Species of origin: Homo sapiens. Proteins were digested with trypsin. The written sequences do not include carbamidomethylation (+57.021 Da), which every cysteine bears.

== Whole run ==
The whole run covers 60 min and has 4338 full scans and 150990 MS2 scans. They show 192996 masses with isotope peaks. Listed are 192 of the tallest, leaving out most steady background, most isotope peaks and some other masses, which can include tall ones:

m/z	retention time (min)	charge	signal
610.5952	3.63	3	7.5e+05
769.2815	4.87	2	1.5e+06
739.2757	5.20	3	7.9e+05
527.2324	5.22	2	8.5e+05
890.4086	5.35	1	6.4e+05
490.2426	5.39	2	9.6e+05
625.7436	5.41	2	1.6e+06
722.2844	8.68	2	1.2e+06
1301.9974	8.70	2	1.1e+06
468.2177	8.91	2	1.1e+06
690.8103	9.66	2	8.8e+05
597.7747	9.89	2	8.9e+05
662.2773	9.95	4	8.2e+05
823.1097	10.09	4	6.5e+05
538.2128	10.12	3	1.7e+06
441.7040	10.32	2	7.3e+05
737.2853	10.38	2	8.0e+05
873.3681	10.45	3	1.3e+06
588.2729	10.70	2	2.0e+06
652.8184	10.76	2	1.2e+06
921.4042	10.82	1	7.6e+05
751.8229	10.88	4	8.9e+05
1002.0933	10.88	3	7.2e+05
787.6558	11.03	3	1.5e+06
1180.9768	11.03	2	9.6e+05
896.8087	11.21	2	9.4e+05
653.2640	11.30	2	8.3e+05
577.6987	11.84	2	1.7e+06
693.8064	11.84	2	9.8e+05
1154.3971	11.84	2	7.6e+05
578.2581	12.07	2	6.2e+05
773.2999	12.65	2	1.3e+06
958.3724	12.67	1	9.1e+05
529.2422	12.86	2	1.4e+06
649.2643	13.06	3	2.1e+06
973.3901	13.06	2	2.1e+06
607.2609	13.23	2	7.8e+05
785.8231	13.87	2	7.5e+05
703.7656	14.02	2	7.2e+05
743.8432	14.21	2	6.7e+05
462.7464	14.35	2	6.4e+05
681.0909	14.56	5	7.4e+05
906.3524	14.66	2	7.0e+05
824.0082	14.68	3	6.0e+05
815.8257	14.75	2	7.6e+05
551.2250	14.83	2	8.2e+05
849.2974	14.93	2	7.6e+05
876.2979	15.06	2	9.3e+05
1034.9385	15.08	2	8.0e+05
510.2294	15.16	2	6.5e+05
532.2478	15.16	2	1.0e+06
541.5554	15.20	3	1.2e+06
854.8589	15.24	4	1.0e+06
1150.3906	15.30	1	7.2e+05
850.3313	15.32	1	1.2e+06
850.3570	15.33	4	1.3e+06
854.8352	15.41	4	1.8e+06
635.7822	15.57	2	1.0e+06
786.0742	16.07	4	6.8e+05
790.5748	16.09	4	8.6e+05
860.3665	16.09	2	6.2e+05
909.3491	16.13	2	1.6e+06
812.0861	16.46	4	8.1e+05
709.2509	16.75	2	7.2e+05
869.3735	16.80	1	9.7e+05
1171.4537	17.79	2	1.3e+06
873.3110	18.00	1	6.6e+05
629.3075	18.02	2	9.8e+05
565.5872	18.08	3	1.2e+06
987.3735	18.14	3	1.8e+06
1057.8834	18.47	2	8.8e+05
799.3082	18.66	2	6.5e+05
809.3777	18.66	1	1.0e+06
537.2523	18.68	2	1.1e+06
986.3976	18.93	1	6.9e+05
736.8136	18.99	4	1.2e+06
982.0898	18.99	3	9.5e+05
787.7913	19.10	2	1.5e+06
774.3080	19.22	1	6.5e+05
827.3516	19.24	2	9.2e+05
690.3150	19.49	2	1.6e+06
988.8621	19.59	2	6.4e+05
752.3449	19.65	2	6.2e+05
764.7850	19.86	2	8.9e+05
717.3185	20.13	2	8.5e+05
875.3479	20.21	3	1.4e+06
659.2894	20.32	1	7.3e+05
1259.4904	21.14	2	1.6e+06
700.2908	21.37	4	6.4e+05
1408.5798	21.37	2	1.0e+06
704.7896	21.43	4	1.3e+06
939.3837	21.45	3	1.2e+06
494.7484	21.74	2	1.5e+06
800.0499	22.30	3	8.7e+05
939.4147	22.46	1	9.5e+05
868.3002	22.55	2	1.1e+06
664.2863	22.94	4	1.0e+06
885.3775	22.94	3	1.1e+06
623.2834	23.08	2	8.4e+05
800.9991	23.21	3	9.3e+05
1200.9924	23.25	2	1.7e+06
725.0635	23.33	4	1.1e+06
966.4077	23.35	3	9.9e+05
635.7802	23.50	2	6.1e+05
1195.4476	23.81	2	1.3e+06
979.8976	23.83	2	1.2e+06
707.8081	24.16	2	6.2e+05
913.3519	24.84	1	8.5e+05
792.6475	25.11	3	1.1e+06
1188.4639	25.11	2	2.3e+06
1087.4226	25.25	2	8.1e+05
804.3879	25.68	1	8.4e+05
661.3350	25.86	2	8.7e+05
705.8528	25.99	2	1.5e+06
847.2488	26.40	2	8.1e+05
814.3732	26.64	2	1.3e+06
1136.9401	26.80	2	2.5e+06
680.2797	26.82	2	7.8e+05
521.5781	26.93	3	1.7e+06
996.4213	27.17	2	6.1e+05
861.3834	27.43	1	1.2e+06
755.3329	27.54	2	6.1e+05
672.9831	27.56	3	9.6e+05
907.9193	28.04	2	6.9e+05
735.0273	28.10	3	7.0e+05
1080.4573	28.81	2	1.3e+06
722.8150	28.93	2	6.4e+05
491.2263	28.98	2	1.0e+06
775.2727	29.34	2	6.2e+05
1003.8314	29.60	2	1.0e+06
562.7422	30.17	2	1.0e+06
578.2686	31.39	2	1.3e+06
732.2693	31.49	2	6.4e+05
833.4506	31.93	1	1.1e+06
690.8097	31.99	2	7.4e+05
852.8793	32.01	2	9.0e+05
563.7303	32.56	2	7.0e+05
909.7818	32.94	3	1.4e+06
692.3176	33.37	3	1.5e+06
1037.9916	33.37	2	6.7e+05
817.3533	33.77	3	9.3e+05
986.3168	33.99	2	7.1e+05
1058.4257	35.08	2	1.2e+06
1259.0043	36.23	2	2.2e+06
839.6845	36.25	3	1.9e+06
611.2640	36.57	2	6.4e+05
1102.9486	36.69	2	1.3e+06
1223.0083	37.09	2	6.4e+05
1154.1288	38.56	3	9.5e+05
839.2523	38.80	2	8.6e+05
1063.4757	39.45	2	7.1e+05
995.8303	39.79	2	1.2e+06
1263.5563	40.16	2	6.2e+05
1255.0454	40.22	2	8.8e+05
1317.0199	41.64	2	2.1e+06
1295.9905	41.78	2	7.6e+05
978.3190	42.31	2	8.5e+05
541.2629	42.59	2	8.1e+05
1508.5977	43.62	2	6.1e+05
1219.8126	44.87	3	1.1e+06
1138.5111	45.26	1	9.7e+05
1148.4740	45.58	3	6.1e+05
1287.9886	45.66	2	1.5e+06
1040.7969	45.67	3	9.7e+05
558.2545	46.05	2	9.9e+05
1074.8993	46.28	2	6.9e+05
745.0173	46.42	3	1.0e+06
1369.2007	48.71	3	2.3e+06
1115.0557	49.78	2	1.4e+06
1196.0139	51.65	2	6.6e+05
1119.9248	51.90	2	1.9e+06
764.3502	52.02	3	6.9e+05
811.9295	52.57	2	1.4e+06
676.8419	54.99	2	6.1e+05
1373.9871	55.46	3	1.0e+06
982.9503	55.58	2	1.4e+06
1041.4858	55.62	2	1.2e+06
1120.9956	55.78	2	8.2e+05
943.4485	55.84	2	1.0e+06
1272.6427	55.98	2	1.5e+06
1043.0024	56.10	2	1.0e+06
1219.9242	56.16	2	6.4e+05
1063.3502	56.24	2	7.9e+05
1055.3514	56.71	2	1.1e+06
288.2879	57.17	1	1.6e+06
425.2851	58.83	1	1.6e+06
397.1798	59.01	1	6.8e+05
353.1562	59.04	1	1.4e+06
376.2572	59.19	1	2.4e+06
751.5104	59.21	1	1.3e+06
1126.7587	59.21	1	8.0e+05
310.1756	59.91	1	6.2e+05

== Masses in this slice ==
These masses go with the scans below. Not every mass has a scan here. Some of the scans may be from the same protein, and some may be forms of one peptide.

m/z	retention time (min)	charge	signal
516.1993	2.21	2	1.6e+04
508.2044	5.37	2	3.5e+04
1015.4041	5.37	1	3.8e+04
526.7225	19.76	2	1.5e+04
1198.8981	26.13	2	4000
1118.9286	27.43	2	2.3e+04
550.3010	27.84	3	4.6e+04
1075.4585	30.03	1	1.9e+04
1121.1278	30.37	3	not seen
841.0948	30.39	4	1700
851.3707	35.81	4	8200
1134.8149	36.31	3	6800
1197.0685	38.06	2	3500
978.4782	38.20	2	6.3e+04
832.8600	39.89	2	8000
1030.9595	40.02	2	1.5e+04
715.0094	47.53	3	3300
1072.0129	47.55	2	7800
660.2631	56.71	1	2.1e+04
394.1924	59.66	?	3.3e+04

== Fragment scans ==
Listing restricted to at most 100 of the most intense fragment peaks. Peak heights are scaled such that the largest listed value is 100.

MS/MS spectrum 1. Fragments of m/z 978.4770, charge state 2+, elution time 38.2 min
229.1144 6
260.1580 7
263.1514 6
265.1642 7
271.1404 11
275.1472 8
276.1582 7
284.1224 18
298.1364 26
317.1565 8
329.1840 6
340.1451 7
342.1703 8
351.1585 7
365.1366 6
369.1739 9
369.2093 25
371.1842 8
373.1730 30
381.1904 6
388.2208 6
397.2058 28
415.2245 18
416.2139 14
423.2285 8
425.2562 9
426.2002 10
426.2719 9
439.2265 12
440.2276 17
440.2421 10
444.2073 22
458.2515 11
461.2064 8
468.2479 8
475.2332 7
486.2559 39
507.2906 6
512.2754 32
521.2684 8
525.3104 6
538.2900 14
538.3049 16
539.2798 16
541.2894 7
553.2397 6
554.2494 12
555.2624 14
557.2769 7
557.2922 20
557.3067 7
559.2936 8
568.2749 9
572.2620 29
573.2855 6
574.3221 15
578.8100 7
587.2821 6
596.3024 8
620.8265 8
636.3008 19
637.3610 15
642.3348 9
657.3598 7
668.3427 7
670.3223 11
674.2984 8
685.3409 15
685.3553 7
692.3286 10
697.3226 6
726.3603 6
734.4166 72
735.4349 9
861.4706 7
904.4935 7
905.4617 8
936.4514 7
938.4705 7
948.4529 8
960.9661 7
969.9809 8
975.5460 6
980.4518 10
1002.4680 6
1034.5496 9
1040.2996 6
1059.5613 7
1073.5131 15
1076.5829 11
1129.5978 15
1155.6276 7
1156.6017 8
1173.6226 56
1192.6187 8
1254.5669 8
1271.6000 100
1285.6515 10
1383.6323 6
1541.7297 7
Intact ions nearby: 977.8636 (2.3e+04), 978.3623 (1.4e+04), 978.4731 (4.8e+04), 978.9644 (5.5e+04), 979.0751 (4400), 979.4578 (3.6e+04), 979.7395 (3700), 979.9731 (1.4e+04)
Sequence: IDSVAAQPTATS[Phospho]PVVYTR 90%; else IDSVAAQPTAT[Phospho]SPVVYTR 5%
Source protein: Nuclear pore complex protein Nup153 (NUP153, P49790)
Marked peaks for the leading candidate: 1271.6000 -> y11 | 734.4166 -> y6 | 1173.6226 -> y11-98 | 486.2559 -> b5 | 373.1730 -> int. DSVA | 397.2058 -> b4-18 | 298.1364 -> b3-18 | 557.2922 -> b6 | 636.3008 -> y11^2 | 415.2245 -> b4 | 539.2798 -> b6-18 | 538.3049 -> y4 | 637.3610 -> y5 | 1073.5131 -> y9 | 439.2265 -> y3 | 271.1404 -> int. AAQ | 1076.5829 -> y10-98 | 521.2684 -> y4-17 | 1254.5669 -> y11-17 | 468.2479 -> b5-18 | 969.9809 -> prec-17^2 | 657.3598 -> a7 | 904.4935 -> y8-98 | 685.3553 -> b7 | 1541.7297 -> y14 | 329.1840 -> int. SVAA | 229.1144 -> b2 | 1002.4680 -> y8

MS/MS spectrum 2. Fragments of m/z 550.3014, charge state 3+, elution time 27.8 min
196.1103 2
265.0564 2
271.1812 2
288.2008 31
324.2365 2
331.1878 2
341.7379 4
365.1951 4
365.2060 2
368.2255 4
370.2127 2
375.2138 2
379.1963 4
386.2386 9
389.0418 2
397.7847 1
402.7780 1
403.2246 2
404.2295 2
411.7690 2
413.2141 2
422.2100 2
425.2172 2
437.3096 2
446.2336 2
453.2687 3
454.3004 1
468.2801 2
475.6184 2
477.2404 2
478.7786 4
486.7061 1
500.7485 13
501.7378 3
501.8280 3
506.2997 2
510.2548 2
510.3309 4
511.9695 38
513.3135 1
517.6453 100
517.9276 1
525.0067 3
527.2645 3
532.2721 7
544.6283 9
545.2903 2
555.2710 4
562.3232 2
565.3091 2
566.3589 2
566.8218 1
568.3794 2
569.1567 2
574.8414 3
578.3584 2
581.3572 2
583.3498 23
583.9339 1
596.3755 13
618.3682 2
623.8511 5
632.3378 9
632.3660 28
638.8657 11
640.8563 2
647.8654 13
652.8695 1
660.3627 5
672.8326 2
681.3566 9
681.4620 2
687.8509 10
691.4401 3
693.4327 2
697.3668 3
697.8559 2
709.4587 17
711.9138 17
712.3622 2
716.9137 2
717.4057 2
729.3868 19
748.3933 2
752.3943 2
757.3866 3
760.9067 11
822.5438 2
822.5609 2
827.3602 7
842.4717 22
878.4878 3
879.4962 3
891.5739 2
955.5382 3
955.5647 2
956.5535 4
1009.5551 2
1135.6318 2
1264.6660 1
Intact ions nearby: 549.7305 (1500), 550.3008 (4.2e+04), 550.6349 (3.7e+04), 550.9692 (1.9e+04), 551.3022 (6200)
Sequence: QQEPVTSTSLVFGKK 35%; else another sequence or form 65%
Source protein: Nuclear pore complex protein Nup153 (NUP153, P49790), if the peptide is right
Marked peaks: 632.3660 -> y12^2 | 760.9067 -> y14^2 | 544.6283 -> prec-17^3 | 623.8511 -> y12-17^2 | 574.8414 -> y11-18^2 | 691.4401 -> y6 | 578.3584 -> y5 | 752.3943 -> y14-17^2

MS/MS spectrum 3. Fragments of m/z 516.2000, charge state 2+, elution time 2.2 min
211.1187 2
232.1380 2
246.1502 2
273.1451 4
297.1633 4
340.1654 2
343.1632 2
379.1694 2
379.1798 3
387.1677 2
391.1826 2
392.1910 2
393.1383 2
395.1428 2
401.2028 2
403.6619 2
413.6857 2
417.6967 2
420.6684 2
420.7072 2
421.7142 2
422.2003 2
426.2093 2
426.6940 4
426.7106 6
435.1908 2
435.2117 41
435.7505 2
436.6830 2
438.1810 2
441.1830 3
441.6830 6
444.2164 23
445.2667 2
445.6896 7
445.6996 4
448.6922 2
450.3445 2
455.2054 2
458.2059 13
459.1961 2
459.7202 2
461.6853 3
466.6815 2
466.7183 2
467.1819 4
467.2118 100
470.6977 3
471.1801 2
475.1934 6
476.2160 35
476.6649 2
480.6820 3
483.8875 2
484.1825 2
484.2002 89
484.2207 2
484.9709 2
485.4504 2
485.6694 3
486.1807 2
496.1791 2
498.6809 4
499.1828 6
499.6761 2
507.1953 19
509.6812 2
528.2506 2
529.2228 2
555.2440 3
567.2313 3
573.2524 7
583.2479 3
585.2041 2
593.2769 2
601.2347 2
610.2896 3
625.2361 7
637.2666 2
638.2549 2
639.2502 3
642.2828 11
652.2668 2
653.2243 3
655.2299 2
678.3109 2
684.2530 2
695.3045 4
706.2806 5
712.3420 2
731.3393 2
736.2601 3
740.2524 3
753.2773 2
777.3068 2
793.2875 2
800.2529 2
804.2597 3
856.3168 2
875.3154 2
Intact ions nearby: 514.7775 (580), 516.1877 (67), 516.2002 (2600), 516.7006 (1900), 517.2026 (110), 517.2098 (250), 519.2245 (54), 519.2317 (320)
Sequence: ARS[Phospho]EEM[Oxidation]GR 99%
Source protein: Ubiquitin carboxyl-terminal hydrolase 8 (USP8, P40818)
Marked peaks: 467.2118 -> prec-98^2 | 484.2002 -> prec-64^2 | 444.2164 -> y4-64 | 507.1953 -> prec-18^2 | 625.2361 -> a5 | 706.2806 -> y6-98 | 297.1633 -> b3-98 | 480.6820 -> y7^2 | 804.2597 -> y6 | 653.2243 -> b5 | 555.2440 -> b5-98 | 379.1798 -> y3 | 736.2601 -> b6-64 | 211.1187 -> b2-17 | 793.2875 -> b7-64 | 800.2529 -> b6 | 426.2093 -> b4-98 | 637.2666 -> y5 | 232.1380 -> y2 | 395.1428 -> b3

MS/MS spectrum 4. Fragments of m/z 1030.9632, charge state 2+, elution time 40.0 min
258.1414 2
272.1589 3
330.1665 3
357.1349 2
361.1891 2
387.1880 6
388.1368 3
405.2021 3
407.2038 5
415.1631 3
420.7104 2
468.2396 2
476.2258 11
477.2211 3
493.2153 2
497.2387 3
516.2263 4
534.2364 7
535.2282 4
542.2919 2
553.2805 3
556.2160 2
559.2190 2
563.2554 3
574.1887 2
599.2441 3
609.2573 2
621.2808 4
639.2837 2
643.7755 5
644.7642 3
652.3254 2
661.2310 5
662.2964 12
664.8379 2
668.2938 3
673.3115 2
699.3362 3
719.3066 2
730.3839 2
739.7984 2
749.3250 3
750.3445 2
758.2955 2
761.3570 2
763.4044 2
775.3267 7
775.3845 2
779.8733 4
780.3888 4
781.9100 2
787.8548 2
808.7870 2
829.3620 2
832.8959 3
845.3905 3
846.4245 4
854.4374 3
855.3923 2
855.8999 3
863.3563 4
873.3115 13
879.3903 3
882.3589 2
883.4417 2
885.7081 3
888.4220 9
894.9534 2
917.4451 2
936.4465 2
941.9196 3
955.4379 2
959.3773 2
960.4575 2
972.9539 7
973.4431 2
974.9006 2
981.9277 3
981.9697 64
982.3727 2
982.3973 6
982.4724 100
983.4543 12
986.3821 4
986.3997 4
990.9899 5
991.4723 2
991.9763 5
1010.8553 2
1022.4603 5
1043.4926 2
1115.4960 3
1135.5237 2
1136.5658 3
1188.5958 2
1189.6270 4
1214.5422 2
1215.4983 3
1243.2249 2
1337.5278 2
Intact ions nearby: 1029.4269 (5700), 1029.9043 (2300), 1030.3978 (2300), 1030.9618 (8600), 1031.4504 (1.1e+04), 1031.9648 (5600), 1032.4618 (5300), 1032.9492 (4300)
Sequence: RSYSS[Phospho]PDITQAIQEEEK 50%; else RSYS[Phospho]SPDITQAIQEEEK 50%
Source protein: Ubiquitin carboxyl-terminal hydrolase 8 (USP8, P40818)
Marked peaks for the leading candidate: 982.4724 -> prec-98^2 13C | 981.9697 -> prec-98^2 | 873.3115 -> b7 | 662.2964 -> y5 | 476.2258 -> b4-18 | 888.4220 -> b8-98 | 534.2364 -> y4 | 775.3267 -> b7-98 | 387.1880 -> y3-18 | 643.7755 -> b11^2 | 407.2038 -> b3 | 1022.4603 -> prec-17^2 | 661.2310 -> b5 | 986.3997 -> b8 | 779.8733 -> b14-98^2 | 846.4245 -> y7 | 516.2263 -> y4-18 | 535.2282 -> b9-18^2 | 330.1665 -> int. DIT | 1215.4983 -> b10 | 388.1368 -> int. EEE | 405.2021 -> y3 | 599.2441 -> b10-18^2 | 563.2554 -> b5-98 | 775.3845 -> y6 | 652.3254 -> y11^2 | 258.1414 -> y2-18 | 1188.5958 -> y10 | 758.2955 -> b6

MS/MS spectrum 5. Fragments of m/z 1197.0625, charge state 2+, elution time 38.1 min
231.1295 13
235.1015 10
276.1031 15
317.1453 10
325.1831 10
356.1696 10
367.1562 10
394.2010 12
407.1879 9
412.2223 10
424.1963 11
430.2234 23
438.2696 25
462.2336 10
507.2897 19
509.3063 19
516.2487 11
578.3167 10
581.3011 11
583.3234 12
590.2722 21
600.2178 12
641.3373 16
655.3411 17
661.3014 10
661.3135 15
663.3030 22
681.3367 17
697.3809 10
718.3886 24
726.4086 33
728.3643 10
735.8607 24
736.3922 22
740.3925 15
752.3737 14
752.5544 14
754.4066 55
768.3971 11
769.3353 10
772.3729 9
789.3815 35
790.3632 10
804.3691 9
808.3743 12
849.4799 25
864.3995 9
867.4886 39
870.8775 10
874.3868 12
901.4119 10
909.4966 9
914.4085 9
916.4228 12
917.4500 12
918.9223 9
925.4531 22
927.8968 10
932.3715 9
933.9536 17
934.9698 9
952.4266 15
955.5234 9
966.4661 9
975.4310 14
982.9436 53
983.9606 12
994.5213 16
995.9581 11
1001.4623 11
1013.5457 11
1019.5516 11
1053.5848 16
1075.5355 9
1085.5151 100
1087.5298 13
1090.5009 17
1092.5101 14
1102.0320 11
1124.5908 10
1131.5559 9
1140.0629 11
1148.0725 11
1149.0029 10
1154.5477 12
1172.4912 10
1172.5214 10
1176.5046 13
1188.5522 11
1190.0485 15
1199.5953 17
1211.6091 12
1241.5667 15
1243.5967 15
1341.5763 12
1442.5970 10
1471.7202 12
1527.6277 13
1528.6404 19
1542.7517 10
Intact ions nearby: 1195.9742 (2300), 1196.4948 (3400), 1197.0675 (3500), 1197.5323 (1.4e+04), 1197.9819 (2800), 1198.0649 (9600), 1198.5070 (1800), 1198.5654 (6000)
Sequence: unidentified

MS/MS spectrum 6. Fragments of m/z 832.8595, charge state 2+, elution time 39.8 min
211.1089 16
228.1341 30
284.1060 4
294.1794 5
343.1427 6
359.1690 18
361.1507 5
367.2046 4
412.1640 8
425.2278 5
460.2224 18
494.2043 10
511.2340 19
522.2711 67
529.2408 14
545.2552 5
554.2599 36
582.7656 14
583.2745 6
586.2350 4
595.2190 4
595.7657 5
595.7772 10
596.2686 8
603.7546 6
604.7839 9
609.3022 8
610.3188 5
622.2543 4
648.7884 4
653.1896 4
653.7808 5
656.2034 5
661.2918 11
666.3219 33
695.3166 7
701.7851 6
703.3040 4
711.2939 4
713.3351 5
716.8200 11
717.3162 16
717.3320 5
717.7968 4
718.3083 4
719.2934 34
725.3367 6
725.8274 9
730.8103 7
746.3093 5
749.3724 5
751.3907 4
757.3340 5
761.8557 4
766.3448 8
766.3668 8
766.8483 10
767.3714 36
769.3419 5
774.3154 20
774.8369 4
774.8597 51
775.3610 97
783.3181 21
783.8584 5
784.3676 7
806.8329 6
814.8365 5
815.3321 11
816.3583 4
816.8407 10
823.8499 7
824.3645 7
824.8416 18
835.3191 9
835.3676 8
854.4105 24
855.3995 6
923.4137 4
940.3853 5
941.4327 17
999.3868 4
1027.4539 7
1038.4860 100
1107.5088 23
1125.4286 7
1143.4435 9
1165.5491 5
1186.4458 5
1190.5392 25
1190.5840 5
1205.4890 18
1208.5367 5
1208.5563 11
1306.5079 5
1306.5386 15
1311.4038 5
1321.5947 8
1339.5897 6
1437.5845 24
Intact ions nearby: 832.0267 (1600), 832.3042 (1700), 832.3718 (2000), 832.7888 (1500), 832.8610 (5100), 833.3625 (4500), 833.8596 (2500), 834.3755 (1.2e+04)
Sequence: VQMTS[Phospho]PSSTGSPMFK 99%
Source protein: Nuclear pore complex protein Nup153 (NUP153, P49790)
Marked peaks: 1038.4860 -> y10 | 522.2711 -> y4 | 767.3714 -> y7 | 554.2599 -> y11-98^2 | 719.2934 -> y13^2 | 666.3219 -> y6 | 228.1341 -> b2 | 1437.5845 -> y13 | 854.4105 -> y8 | 1107.5088 -> y11-98 | 783.3181 -> y14^2 | 774.3154 -> y14-18^2 | 511.2340 -> y10-17^2 | 1205.4890 -> y11 | 359.1690 -> b3 | 460.2224 -> b4 | 941.4327 -> y9 | 211.1089 -> b2-17 | 1306.5386 -> y12 | 529.2408 -> b5-98 | 1208.5563 -> y12-98 | 604.7839 -> y12-98^2 | 1143.4435 -> b11 | 609.3022 -> y5 | 823.8499 -> prec-18^2 | 1125.4286 -> b11-18 | 343.1427 -> int. QMT-18 | 1339.5897 -> y13-98 | 713.3351 -> b7-98 | 425.2278 -> y3 | 294.1794 -> y2 | 749.3724 -> y7-18 | 361.1507 -> int. QMT | 653.7808 -> y12^2 | 783.8584 -> prec-98^2 | 923.4137 -> y9-18 | 999.3868 -> b9

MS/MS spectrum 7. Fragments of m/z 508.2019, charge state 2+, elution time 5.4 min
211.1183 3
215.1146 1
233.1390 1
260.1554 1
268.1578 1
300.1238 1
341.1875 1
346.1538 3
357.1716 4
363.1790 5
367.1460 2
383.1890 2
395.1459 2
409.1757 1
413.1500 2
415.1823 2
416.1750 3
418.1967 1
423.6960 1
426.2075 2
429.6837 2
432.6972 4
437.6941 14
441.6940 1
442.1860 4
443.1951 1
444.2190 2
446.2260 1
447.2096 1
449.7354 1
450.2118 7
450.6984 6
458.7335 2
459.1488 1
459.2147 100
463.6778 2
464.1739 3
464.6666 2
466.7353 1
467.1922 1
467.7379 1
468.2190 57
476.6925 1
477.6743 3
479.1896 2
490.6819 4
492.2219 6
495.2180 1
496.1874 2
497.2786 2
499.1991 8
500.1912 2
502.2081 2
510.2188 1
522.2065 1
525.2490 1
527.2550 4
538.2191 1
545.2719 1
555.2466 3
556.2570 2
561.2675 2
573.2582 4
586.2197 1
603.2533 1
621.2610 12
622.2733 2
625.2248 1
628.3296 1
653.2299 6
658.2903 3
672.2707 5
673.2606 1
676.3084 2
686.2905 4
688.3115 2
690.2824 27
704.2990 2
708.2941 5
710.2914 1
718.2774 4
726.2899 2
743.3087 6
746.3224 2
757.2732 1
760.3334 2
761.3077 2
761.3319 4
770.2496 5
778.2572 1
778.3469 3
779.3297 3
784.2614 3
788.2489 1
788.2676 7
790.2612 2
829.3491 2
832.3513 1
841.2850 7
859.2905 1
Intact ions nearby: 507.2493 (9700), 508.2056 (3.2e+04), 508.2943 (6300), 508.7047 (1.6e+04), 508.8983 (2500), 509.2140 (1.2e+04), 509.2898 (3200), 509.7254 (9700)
Compared with scan 3, this peptide measures about 16.00 Da lighter. Shared peaks include that scan's b3 and b5. Shifted by that mass: scan 3's b6 to 784.2614, y3 to 363.1790, y5 to 621.2610, y6 to 788.2676.
Sequence: ARS[Phospho]EEMGR 99%
Source protein: Ubiquitin carboxyl-terminal hydrolase 8 (USP8, P40818)
Marked peaks: 459.2147 -> prec-98^2 | 690.2824 -> y6-98 | 621.2610 -> y5 | 499.1991 -> prec-18^2 | 788.2676 -> y6 | 841.2850 -> b7 | 492.2219 -> y4 | 653.2299 -> b5 | 743.3087 -> b7-98 | 770.2496 -> y6-18 | 363.1790 -> y3 | 686.2905 -> b6-98 | 784.2614 -> b6 | 211.1183 -> b2-17 | 555.2466 -> b5-98 | 464.1739 -> y7-17^2 | 346.1538 -> y3-17 | 395.1459 -> b3 | 426.2075 -> b4-98 | 463.6778 -> y7-18^2 | 367.1460 -> a3 | 215.1146 -> y2-17 | 603.2533 -> y5-18 | 423.6960 -> y7-98^2

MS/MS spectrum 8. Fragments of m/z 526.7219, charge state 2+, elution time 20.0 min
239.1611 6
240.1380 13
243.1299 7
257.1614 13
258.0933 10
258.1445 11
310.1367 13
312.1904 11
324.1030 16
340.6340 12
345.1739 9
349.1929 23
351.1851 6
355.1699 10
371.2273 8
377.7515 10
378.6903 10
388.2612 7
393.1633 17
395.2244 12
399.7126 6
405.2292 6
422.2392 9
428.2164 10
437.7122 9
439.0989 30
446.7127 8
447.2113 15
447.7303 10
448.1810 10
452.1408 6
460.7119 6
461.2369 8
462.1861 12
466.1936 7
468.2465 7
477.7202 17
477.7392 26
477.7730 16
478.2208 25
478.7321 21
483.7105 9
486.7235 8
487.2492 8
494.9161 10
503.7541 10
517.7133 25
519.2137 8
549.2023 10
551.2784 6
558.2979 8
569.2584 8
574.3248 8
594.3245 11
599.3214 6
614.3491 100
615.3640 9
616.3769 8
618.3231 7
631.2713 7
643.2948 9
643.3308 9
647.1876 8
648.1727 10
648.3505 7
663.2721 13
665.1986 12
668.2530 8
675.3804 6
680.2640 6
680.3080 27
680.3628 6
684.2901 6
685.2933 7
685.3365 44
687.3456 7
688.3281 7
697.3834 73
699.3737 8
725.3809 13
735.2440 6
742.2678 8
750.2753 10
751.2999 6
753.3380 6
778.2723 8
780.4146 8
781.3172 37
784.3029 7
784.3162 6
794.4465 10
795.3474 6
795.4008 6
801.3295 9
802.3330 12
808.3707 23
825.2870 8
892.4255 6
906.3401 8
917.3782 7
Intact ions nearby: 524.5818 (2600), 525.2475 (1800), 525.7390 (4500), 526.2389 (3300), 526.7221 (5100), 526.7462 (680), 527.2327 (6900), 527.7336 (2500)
Sequence: CPT[Phospho]PEIQK 98%
Source protein: Ubiquitin carboxyl-terminal hydrolase 8 (USP8, P40818)
Marked peaks: 614.3491 -> y5 | 697.3834 -> y6-98 | 439.0989 -> b3 | 680.3080 -> b6-98 | 477.7392 -> prec-98^2 | 517.7133 -> prec-18^2 | 808.3707 -> b7-98 | 349.1929 -> y6-98^2 | 257.1614 -> y2-18 | 665.1986 -> b5 | 258.1445 -> y2-17 | 258.0933 -> b2 | 794.4465 -> y7-98 | 437.7122 -> y7-18^2 | 446.7127 -> y7^2 | 778.2723 -> b6 | 647.1876 -> b5-18 | 906.3401 -> b7 | 371.2273 -> y3-17 | 388.2612 -> y3 | 468.2465 -> int. PEIQ | 892.4255 -> y7

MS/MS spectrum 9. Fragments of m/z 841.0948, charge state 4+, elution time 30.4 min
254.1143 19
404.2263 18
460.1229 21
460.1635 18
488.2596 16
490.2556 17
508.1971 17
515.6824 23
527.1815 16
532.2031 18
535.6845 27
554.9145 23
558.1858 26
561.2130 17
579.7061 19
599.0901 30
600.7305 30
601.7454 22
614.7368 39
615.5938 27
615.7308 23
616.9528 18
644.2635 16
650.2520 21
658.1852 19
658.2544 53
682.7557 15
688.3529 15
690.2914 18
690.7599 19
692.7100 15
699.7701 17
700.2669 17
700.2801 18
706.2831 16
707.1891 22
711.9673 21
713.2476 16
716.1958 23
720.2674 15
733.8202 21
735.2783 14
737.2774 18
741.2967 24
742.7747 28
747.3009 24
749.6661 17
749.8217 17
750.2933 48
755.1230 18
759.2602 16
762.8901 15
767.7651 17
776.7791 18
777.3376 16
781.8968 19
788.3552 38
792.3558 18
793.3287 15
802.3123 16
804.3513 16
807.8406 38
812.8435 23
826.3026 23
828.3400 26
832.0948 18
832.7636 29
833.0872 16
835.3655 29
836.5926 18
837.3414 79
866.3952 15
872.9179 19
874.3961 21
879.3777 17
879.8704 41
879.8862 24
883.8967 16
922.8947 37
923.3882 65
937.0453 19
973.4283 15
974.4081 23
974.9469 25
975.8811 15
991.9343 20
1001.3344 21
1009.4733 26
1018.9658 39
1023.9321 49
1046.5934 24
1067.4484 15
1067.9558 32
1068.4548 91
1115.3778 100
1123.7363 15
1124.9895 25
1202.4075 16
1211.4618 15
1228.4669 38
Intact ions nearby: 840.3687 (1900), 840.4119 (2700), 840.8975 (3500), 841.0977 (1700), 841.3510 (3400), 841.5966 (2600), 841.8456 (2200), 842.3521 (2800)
Sequence: DSTSQHDDDNISTTSGFSSRASDKDIT[Phospho]VS[Phospho]K 20%; else DSTSQHDDDNISTTSGFSSRAS[Phospho]DKDITVS[Phospho]K 15%; else DSTSQHDDDNISTTSGFSSRAS[Phospho]DKDIT[Phospho]VSK 10%; else DSTSQHDDDNISTTSGFSS[Phospho]RASDKDITVS[Phospho]K 10%; else another sequence or form 45%
Source protein: Nuclear pore complex protein Nup153 (NUP153, P49790), if the peptide is right
Marked peaks for the leading candidate: 1115.3778 -> b10 | 923.3882 -> b26^3 | 658.2544 -> b12^2 | 1023.9321 -> y18^2 | 750.2933 -> b14-18^2 | 614.7368 -> b11^2 | 1228.4669 -> b11 | 922.8947 -> y16^2 | 1067.9558 -> y19^2 13C | 615.5938 -> y16^3 | 974.9469 -> y18-98^2 | 879.8862 -> y15^2 13C | 1001.3344 -> b9 | 733.8202 -> y12^2 | 711.9673 -> y19^3 | 836.5926 -> prec-18^4 | 690.2914 -> y11^2 | 700.2669 -> b13-17^2 | 749.6661 -> y20^3 | 699.7701 -> b13-18^2 | 879.3777 -> y15^2 | 777.3376 -> y13^2 | 1067.4484 -> y19^2 | 973.4283 -> y17^2 | 1211.4618 -> b11-17

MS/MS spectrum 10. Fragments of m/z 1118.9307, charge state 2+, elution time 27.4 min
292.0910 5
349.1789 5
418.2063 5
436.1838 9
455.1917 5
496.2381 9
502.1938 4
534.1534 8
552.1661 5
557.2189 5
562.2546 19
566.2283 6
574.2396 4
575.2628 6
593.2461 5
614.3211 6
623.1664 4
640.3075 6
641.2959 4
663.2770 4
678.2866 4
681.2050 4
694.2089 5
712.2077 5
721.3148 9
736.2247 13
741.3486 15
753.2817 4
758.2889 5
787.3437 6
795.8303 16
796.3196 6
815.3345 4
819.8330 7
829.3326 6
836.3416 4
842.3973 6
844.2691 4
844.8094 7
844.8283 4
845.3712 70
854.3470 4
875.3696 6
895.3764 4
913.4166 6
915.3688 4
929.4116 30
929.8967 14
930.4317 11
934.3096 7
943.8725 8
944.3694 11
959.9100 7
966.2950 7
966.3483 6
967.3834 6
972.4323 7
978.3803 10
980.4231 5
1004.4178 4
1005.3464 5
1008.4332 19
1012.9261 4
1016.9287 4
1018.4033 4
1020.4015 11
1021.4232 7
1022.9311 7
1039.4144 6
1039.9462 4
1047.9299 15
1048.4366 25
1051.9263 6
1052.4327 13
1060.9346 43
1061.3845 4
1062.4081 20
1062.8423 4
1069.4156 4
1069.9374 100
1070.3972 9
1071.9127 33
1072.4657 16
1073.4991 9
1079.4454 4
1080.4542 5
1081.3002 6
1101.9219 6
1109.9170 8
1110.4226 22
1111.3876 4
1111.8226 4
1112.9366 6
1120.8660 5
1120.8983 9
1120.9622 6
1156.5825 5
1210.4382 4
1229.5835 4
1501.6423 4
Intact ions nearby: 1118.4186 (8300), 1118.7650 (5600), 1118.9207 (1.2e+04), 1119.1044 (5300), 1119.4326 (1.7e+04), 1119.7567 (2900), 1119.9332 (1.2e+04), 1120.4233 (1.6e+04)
Sequence: DSTS[Phospho]QHDDDNISTTSGFSSR 70%; else DS[Phospho]TSQHDDDNISTTSGFSSR 20%; else DST[Phospho]SQHDDDNISTTSGFSSR 10%
Source protein: Nuclear pore complex protein Nup153 (NUP153, P49790)
Marked peaks for the leading candidate: 1069.9374 -> prec-98^2 | 1110.4226 -> prec-17^2 | 741.3486 -> y7 | 1052.4327 -> y19-18^2 | 736.2247 -> b6 | 1109.9170 -> prec-18^2 | 966.2950 -> b8 | 640.3075 -> y6 | 1081.3002 -> b9 | 842.3973 -> y8 | 967.3834 -> y17^2 | 875.3696 -> y16-17^2 | 349.1789 -> y3 | 1501.6423 -> y14 | 753.2817 -> b7-98 | 1210.4382 -> b11-98

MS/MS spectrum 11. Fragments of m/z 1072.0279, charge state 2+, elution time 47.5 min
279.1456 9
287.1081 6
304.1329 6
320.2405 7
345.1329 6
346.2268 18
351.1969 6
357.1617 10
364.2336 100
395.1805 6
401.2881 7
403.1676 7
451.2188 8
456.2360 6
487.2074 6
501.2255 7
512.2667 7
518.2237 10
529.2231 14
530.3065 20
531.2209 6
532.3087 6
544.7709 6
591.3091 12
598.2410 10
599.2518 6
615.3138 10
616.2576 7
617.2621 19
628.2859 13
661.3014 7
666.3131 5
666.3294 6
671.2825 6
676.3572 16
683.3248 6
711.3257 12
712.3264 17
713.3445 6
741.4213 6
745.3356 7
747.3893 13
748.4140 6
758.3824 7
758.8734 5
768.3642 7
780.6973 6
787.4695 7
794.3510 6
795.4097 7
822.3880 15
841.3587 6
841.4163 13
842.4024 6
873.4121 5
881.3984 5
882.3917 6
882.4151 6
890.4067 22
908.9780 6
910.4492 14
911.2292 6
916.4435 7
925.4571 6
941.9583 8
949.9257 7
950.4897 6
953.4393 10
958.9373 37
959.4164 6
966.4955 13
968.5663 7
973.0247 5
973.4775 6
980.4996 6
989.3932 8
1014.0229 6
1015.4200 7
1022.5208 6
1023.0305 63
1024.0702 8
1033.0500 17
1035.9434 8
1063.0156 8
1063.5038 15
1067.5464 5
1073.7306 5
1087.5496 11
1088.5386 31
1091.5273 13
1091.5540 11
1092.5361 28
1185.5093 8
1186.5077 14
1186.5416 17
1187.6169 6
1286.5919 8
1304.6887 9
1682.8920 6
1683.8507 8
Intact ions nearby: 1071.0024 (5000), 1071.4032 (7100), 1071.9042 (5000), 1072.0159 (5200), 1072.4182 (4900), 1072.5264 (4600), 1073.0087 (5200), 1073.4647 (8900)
Sequence: LLHPS[Phospho]PDLVSQEATLSEAR 99%
Source protein: C-Maf-inducing protein (CMIP, Q8IY22)
Marked peaks: 364.2336 -> b3 | 1023.0305 -> prec-98^2 | 958.9373 -> y17^2 | 890.4067 -> y16^2 | 530.3065 -> b5-98 | 346.2268 -> b3-18 | 676.3572 -> y6 | 1063.5038 -> prec-17^2 | 747.3893 -> y7 | 1091.5273 -> y10 | 628.2859 -> b5 | 841.4163 -> b15^2 | 966.4955 -> y18-98^2 | 953.4393 -> b8 | 1063.0156 -> prec-18^2 | 758.3824 -> y14^2 | 949.9257 -> y17-18^2 | 512.2667 -> int. PDLVS | 881.3984 -> y16-18^2

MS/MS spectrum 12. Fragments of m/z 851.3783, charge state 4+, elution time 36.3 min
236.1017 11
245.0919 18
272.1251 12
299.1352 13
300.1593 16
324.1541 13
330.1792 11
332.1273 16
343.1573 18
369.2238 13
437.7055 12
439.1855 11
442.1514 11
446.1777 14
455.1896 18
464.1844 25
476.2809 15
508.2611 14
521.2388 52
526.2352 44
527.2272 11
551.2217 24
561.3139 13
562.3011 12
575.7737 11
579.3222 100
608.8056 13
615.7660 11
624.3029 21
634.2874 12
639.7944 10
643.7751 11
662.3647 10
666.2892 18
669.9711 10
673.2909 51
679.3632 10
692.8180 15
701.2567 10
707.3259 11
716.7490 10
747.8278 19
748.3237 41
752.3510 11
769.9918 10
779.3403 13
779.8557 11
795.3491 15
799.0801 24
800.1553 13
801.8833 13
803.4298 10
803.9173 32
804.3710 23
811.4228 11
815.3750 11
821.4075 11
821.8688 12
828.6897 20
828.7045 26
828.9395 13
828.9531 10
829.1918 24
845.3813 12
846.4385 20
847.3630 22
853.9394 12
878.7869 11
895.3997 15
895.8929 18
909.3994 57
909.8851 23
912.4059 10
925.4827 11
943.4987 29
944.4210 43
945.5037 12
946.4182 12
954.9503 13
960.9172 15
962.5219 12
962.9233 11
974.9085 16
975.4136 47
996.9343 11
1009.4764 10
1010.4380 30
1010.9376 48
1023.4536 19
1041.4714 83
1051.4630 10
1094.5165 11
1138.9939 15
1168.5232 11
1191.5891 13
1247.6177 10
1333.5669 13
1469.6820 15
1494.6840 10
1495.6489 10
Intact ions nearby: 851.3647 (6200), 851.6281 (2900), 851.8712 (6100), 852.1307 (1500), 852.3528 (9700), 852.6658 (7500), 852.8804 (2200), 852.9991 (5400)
Sequence: YYHSPTNTVHMYPPEMAPSSAPPST[Phospho]PPTHK 75%; else YYHSPTNTVHMYPPEMAPSSAPPS[Phospho]TPPTHK 15%
Source protein: Ubiquitin carboxyl-terminal hydrolase 8 (USP8, P40818)
Marked peaks for the leading candidate: 579.3222 -> y5 | 1041.4714 -> y9 | 909.3994 -> b15^2 | 521.2388 -> y9^2 | 1010.9376 -> b17^2 13C | 944.4210 -> y8 | 1010.4380 -> b17^2 | 943.4987 -> y9-98 | 464.1844 -> b3 | 551.2217 -> b4 | 847.3630 -> y7 | 846.4385 -> y8-98 | 1023.4536 -> y9-18 | 747.8278 -> b12^2 | 666.2892 -> b11^2 | 343.1573 -> int. APSS | 974.9085 -> b16^2 | 332.1273 -> int. EMA | 446.1777 -> b3-18 | 299.1352 -> a2 | 324.1541 -> int. PPE | 561.3139 -> y5-18 | 562.3011 -> y5-17 | 272.1251 -> int. PSS | 946.4182 -> b8-18 | 1094.5165 -> y10-18 | 662.3647 -> y6-98

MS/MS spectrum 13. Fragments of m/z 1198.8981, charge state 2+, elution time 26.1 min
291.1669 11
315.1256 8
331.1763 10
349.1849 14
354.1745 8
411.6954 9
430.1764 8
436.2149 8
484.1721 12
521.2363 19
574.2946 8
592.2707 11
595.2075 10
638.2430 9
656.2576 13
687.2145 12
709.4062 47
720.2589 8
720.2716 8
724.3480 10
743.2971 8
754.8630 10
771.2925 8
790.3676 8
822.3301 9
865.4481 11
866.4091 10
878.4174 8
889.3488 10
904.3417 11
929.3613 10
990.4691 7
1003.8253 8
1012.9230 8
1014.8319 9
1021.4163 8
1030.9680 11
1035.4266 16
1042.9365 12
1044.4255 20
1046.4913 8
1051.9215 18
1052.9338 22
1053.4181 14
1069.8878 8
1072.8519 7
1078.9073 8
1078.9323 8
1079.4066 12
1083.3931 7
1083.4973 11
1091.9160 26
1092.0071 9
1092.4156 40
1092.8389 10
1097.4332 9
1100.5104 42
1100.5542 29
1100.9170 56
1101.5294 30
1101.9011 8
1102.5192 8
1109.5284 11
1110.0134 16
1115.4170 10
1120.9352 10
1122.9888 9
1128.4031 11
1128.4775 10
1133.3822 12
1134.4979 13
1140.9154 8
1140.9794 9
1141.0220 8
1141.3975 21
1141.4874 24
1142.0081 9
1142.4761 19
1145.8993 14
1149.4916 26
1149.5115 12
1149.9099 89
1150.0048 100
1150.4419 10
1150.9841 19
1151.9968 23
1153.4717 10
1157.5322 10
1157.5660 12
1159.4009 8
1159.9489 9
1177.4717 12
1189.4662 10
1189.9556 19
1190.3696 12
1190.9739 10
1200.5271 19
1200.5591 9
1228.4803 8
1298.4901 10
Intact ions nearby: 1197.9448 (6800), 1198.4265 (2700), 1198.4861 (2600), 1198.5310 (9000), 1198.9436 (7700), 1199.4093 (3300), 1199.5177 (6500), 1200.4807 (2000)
Sequence: DSTSQHDDDNIS[Phospho]TT[Phospho]S[Phospho]GFSSR 20%; else DSTSQHDDDNIS[Phospho]T[Phospho]TS[Phospho]GFSSR 15%; else DSTSQHDDDNIST[Phospho]T[Phospho]S[Phospho]GFSSR 15%; else another sequence or form 50%
Source protein: Nuclear pore complex protein Nup153 (NUP153, P49790), if the peptide is right
Marked peaks for the leading candidate: 1149.9099 -> prec-98^2 | 1092.4156 -> y19-98^2 | 1141.3975 -> y19^2 | 349.1849 -> y3 | 656.2576 -> b6 | 1190.3696 -> prec-17^2 | 904.3417 -> y8-98 | 331.1763 -> y3-18 | 1298.4901 -> y11-98 | 638.2430 -> b6-18 | 720.2716 -> y6 | 1228.4803 -> b11 | 771.2925 -> b7 | 1003.8253 -> y16^2 | 743.2971 -> a7

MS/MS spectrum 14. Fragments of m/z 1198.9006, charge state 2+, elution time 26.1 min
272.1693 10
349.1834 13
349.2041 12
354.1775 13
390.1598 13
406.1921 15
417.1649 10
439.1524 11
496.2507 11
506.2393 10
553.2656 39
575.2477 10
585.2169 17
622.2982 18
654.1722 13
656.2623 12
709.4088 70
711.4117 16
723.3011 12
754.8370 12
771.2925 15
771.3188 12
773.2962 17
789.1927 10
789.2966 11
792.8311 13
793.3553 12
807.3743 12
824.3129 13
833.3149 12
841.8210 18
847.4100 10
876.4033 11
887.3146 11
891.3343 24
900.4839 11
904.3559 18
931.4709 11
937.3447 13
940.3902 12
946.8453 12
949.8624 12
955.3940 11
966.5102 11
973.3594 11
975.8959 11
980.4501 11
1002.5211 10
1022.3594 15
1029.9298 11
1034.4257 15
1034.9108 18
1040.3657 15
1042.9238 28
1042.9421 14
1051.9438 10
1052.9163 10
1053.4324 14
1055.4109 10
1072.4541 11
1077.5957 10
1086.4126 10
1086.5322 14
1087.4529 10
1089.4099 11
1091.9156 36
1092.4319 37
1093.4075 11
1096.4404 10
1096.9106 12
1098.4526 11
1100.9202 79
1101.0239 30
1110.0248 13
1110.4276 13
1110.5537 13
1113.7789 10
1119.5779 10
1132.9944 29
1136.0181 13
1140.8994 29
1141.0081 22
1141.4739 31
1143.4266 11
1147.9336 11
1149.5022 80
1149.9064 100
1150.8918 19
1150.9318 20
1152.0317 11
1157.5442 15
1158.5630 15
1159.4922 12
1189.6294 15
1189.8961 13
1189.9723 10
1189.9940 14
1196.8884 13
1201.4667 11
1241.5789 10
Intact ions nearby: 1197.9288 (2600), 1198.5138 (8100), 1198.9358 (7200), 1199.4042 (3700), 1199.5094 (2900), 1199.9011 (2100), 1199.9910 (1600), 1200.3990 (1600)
Sequence: DSTSQHDDDNIS[Phospho]T[Phospho]TS[Phospho]GFSSR 55%; else DSTSQHDDDNIS[Phospho]TT[Phospho]S[Phospho]GFSSR 25%; else another sequence or form 20%
Source protein: Nuclear pore complex protein Nup153 (NUP153, P49790), if the peptide is right
Marked peaks for the leading candidate: 1149.9064 -> prec-98^2 | 553.2656 -> y5 | 904.3559 -> y8-98 | 622.2982 -> y6-98 | 771.2925 -> b7 | 349.1834 -> y3 | 1189.8961 -> prec-18^2 | 656.2623 -> b6 | 496.2507 -> y4

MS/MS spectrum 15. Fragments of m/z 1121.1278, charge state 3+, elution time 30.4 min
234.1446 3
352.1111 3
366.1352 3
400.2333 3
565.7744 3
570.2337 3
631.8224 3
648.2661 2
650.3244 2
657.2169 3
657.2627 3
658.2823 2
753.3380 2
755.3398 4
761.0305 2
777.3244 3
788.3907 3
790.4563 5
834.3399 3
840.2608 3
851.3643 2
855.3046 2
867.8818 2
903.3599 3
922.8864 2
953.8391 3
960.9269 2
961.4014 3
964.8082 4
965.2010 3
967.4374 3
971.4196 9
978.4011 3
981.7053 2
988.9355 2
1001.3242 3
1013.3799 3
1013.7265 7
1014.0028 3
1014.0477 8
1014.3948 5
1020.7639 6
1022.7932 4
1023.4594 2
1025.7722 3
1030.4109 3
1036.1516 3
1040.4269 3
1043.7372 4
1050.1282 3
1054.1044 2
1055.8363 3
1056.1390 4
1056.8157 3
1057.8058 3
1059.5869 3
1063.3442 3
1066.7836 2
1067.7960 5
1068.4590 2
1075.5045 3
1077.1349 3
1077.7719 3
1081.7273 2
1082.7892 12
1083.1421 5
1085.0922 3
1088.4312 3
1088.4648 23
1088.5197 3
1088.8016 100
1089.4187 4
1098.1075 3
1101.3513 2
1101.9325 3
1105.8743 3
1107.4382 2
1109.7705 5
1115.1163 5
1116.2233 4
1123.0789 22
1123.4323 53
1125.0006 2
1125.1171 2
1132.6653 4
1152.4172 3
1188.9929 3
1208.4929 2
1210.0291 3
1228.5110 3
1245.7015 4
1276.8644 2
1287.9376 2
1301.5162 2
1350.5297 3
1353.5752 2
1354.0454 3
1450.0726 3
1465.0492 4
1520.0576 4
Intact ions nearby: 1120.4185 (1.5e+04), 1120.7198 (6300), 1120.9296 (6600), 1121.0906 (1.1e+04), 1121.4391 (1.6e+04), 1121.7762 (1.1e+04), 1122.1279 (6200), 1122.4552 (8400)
Sequence: no confident match

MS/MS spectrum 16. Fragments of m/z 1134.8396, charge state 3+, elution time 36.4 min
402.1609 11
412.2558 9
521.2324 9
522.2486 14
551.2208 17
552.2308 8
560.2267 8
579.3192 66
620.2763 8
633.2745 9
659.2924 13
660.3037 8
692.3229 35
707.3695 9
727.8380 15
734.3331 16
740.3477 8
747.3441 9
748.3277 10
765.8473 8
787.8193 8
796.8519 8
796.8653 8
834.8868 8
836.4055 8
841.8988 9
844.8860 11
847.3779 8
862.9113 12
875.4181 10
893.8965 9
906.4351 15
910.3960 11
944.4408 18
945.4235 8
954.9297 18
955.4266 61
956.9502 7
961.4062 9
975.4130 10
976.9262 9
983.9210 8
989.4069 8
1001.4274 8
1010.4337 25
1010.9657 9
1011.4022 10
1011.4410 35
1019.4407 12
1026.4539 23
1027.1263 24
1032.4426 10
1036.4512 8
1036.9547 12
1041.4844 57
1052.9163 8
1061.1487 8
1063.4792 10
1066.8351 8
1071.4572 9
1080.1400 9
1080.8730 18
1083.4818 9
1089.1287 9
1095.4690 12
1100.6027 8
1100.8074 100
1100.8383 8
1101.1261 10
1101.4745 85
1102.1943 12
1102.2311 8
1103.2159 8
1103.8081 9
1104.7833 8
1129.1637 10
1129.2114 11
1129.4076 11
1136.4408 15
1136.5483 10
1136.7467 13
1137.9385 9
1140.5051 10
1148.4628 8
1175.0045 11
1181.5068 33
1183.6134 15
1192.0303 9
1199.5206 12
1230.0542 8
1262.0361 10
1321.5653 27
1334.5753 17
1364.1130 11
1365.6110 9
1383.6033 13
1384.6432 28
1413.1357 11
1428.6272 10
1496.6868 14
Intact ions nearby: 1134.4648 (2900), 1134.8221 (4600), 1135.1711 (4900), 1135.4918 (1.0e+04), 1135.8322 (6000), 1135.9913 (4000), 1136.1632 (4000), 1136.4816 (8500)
Sequence: YYHSPTNTVHMYPPEMAPSSAPPST[Phospho]PPTHK 60%; else YYHSPTNTVHMYPPEMAPSSAPPS[Phospho]TPPTHK 25%; else YYHSPTNTVHMYPPEMAPSSAPPSTPPT[Phospho]HK 5%
Source protein: Ubiquitin carboxyl-terminal hydrolase 8 (USP8, P40818)
Marked peaks for the leading candidate: 579.3192 -> y5 | 1041.4844 -> y9 | 692.3229 -> y13^2 | 1181.5068 -> b21^2 | 1010.4337 -> b17^2 | 954.9297 -> y18^2 | 944.4408 -> y8 | 551.2208 -> b4 | 727.8380 -> y14^2 | 1383.6033 -> y13 | 1036.9547 -> y19^2 13C | 1095.4690 -> y10-17 | 1102.1943 -> prec-98^3 | 844.8860 -> b14^2 | 1129.1637 -> prec-17^3 | 1063.4792 -> b9 | 1262.0361 -> y23-17^2 | 1365.6110 -> y13-18 | 521.2324 -> y9^2 | 1001.4274 -> b17-18^2 | 847.3779 -> y7 | 1036.4512 -> y19^2 | 1230.0542 -> b22^2

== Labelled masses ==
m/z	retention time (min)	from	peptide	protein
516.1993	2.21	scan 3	ARS[Phospho]EEM[Oxidation]GR	USP8
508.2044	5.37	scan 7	ARS[Phospho]EEMGR	USP8
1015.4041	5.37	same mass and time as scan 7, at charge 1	ARS[Phospho]EEMGR	USP8
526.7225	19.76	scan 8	CPT[Phospho]PEIQK	USP8
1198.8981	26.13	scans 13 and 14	DSTSQHDDDNIS[Phospho]T[Phospho]TS[Phospho]GFSSR (uncertain)	NUP153, if the peptide is right
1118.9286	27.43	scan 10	DSTS[Phospho]QHDDDNISTTSGFSSR (site uncertain)	NUP153
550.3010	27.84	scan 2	QQEPVTSTSLVFGKK (only a guess)	NUP153, if the peptide is right
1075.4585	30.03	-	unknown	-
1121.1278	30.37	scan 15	unknown	-
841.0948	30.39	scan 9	DSTSQHDDDNISTTSGFSSRASDKDIT[Phospho]VS[Phospho]K (only a guess)	NUP153, if the peptide is right
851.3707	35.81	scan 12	YYHSPTNTVHMYPPEMAPSSAPPST[Phospho]PPTHK (site uncertain)	USP8
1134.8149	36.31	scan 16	YYHSPTNTVHMYPPEMAPSSAPPST[Phospho]PPTHK (site uncertain)	USP8
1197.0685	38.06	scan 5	unknown	-
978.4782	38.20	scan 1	IDSVAAQPTATS[Phospho]PVVYTR (site uncertain)	NUP153
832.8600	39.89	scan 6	VQMTS[Phospho]PSSTGSPMFK	NUP153
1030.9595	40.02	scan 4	RSYSS[Phospho]PDITQAIQEEEK (site uncertain)	USP8
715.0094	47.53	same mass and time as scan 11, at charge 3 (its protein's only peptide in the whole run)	LLHPS[Phospho]PDLVSQEATLSEAR	CMIP (rests on one peptide)
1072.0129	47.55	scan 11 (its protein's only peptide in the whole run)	LLHPS[Phospho]PDLVSQEATLSEAR	CMIP (rests on one peptide)
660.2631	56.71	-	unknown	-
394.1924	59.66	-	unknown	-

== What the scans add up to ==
- Scans 1, 6 and 10: 3 peptides of Nuclear pore complex protein Nup153 (NUP153, P49790). These scans cover residues 171-190, 512-526 and 622-639 of its 1475 residues. Scans 2, 9, 13 and 14 may belong here too.
- Scans 3, 4, 7, 8, 12 and 16: 4 peptides of Ubiquitin carboxyl-terminal hydrolase 8 (USP8, P40818). These scans cover residues 575-582, 639-646, 668-697 and 715-731 of its 1118 residues.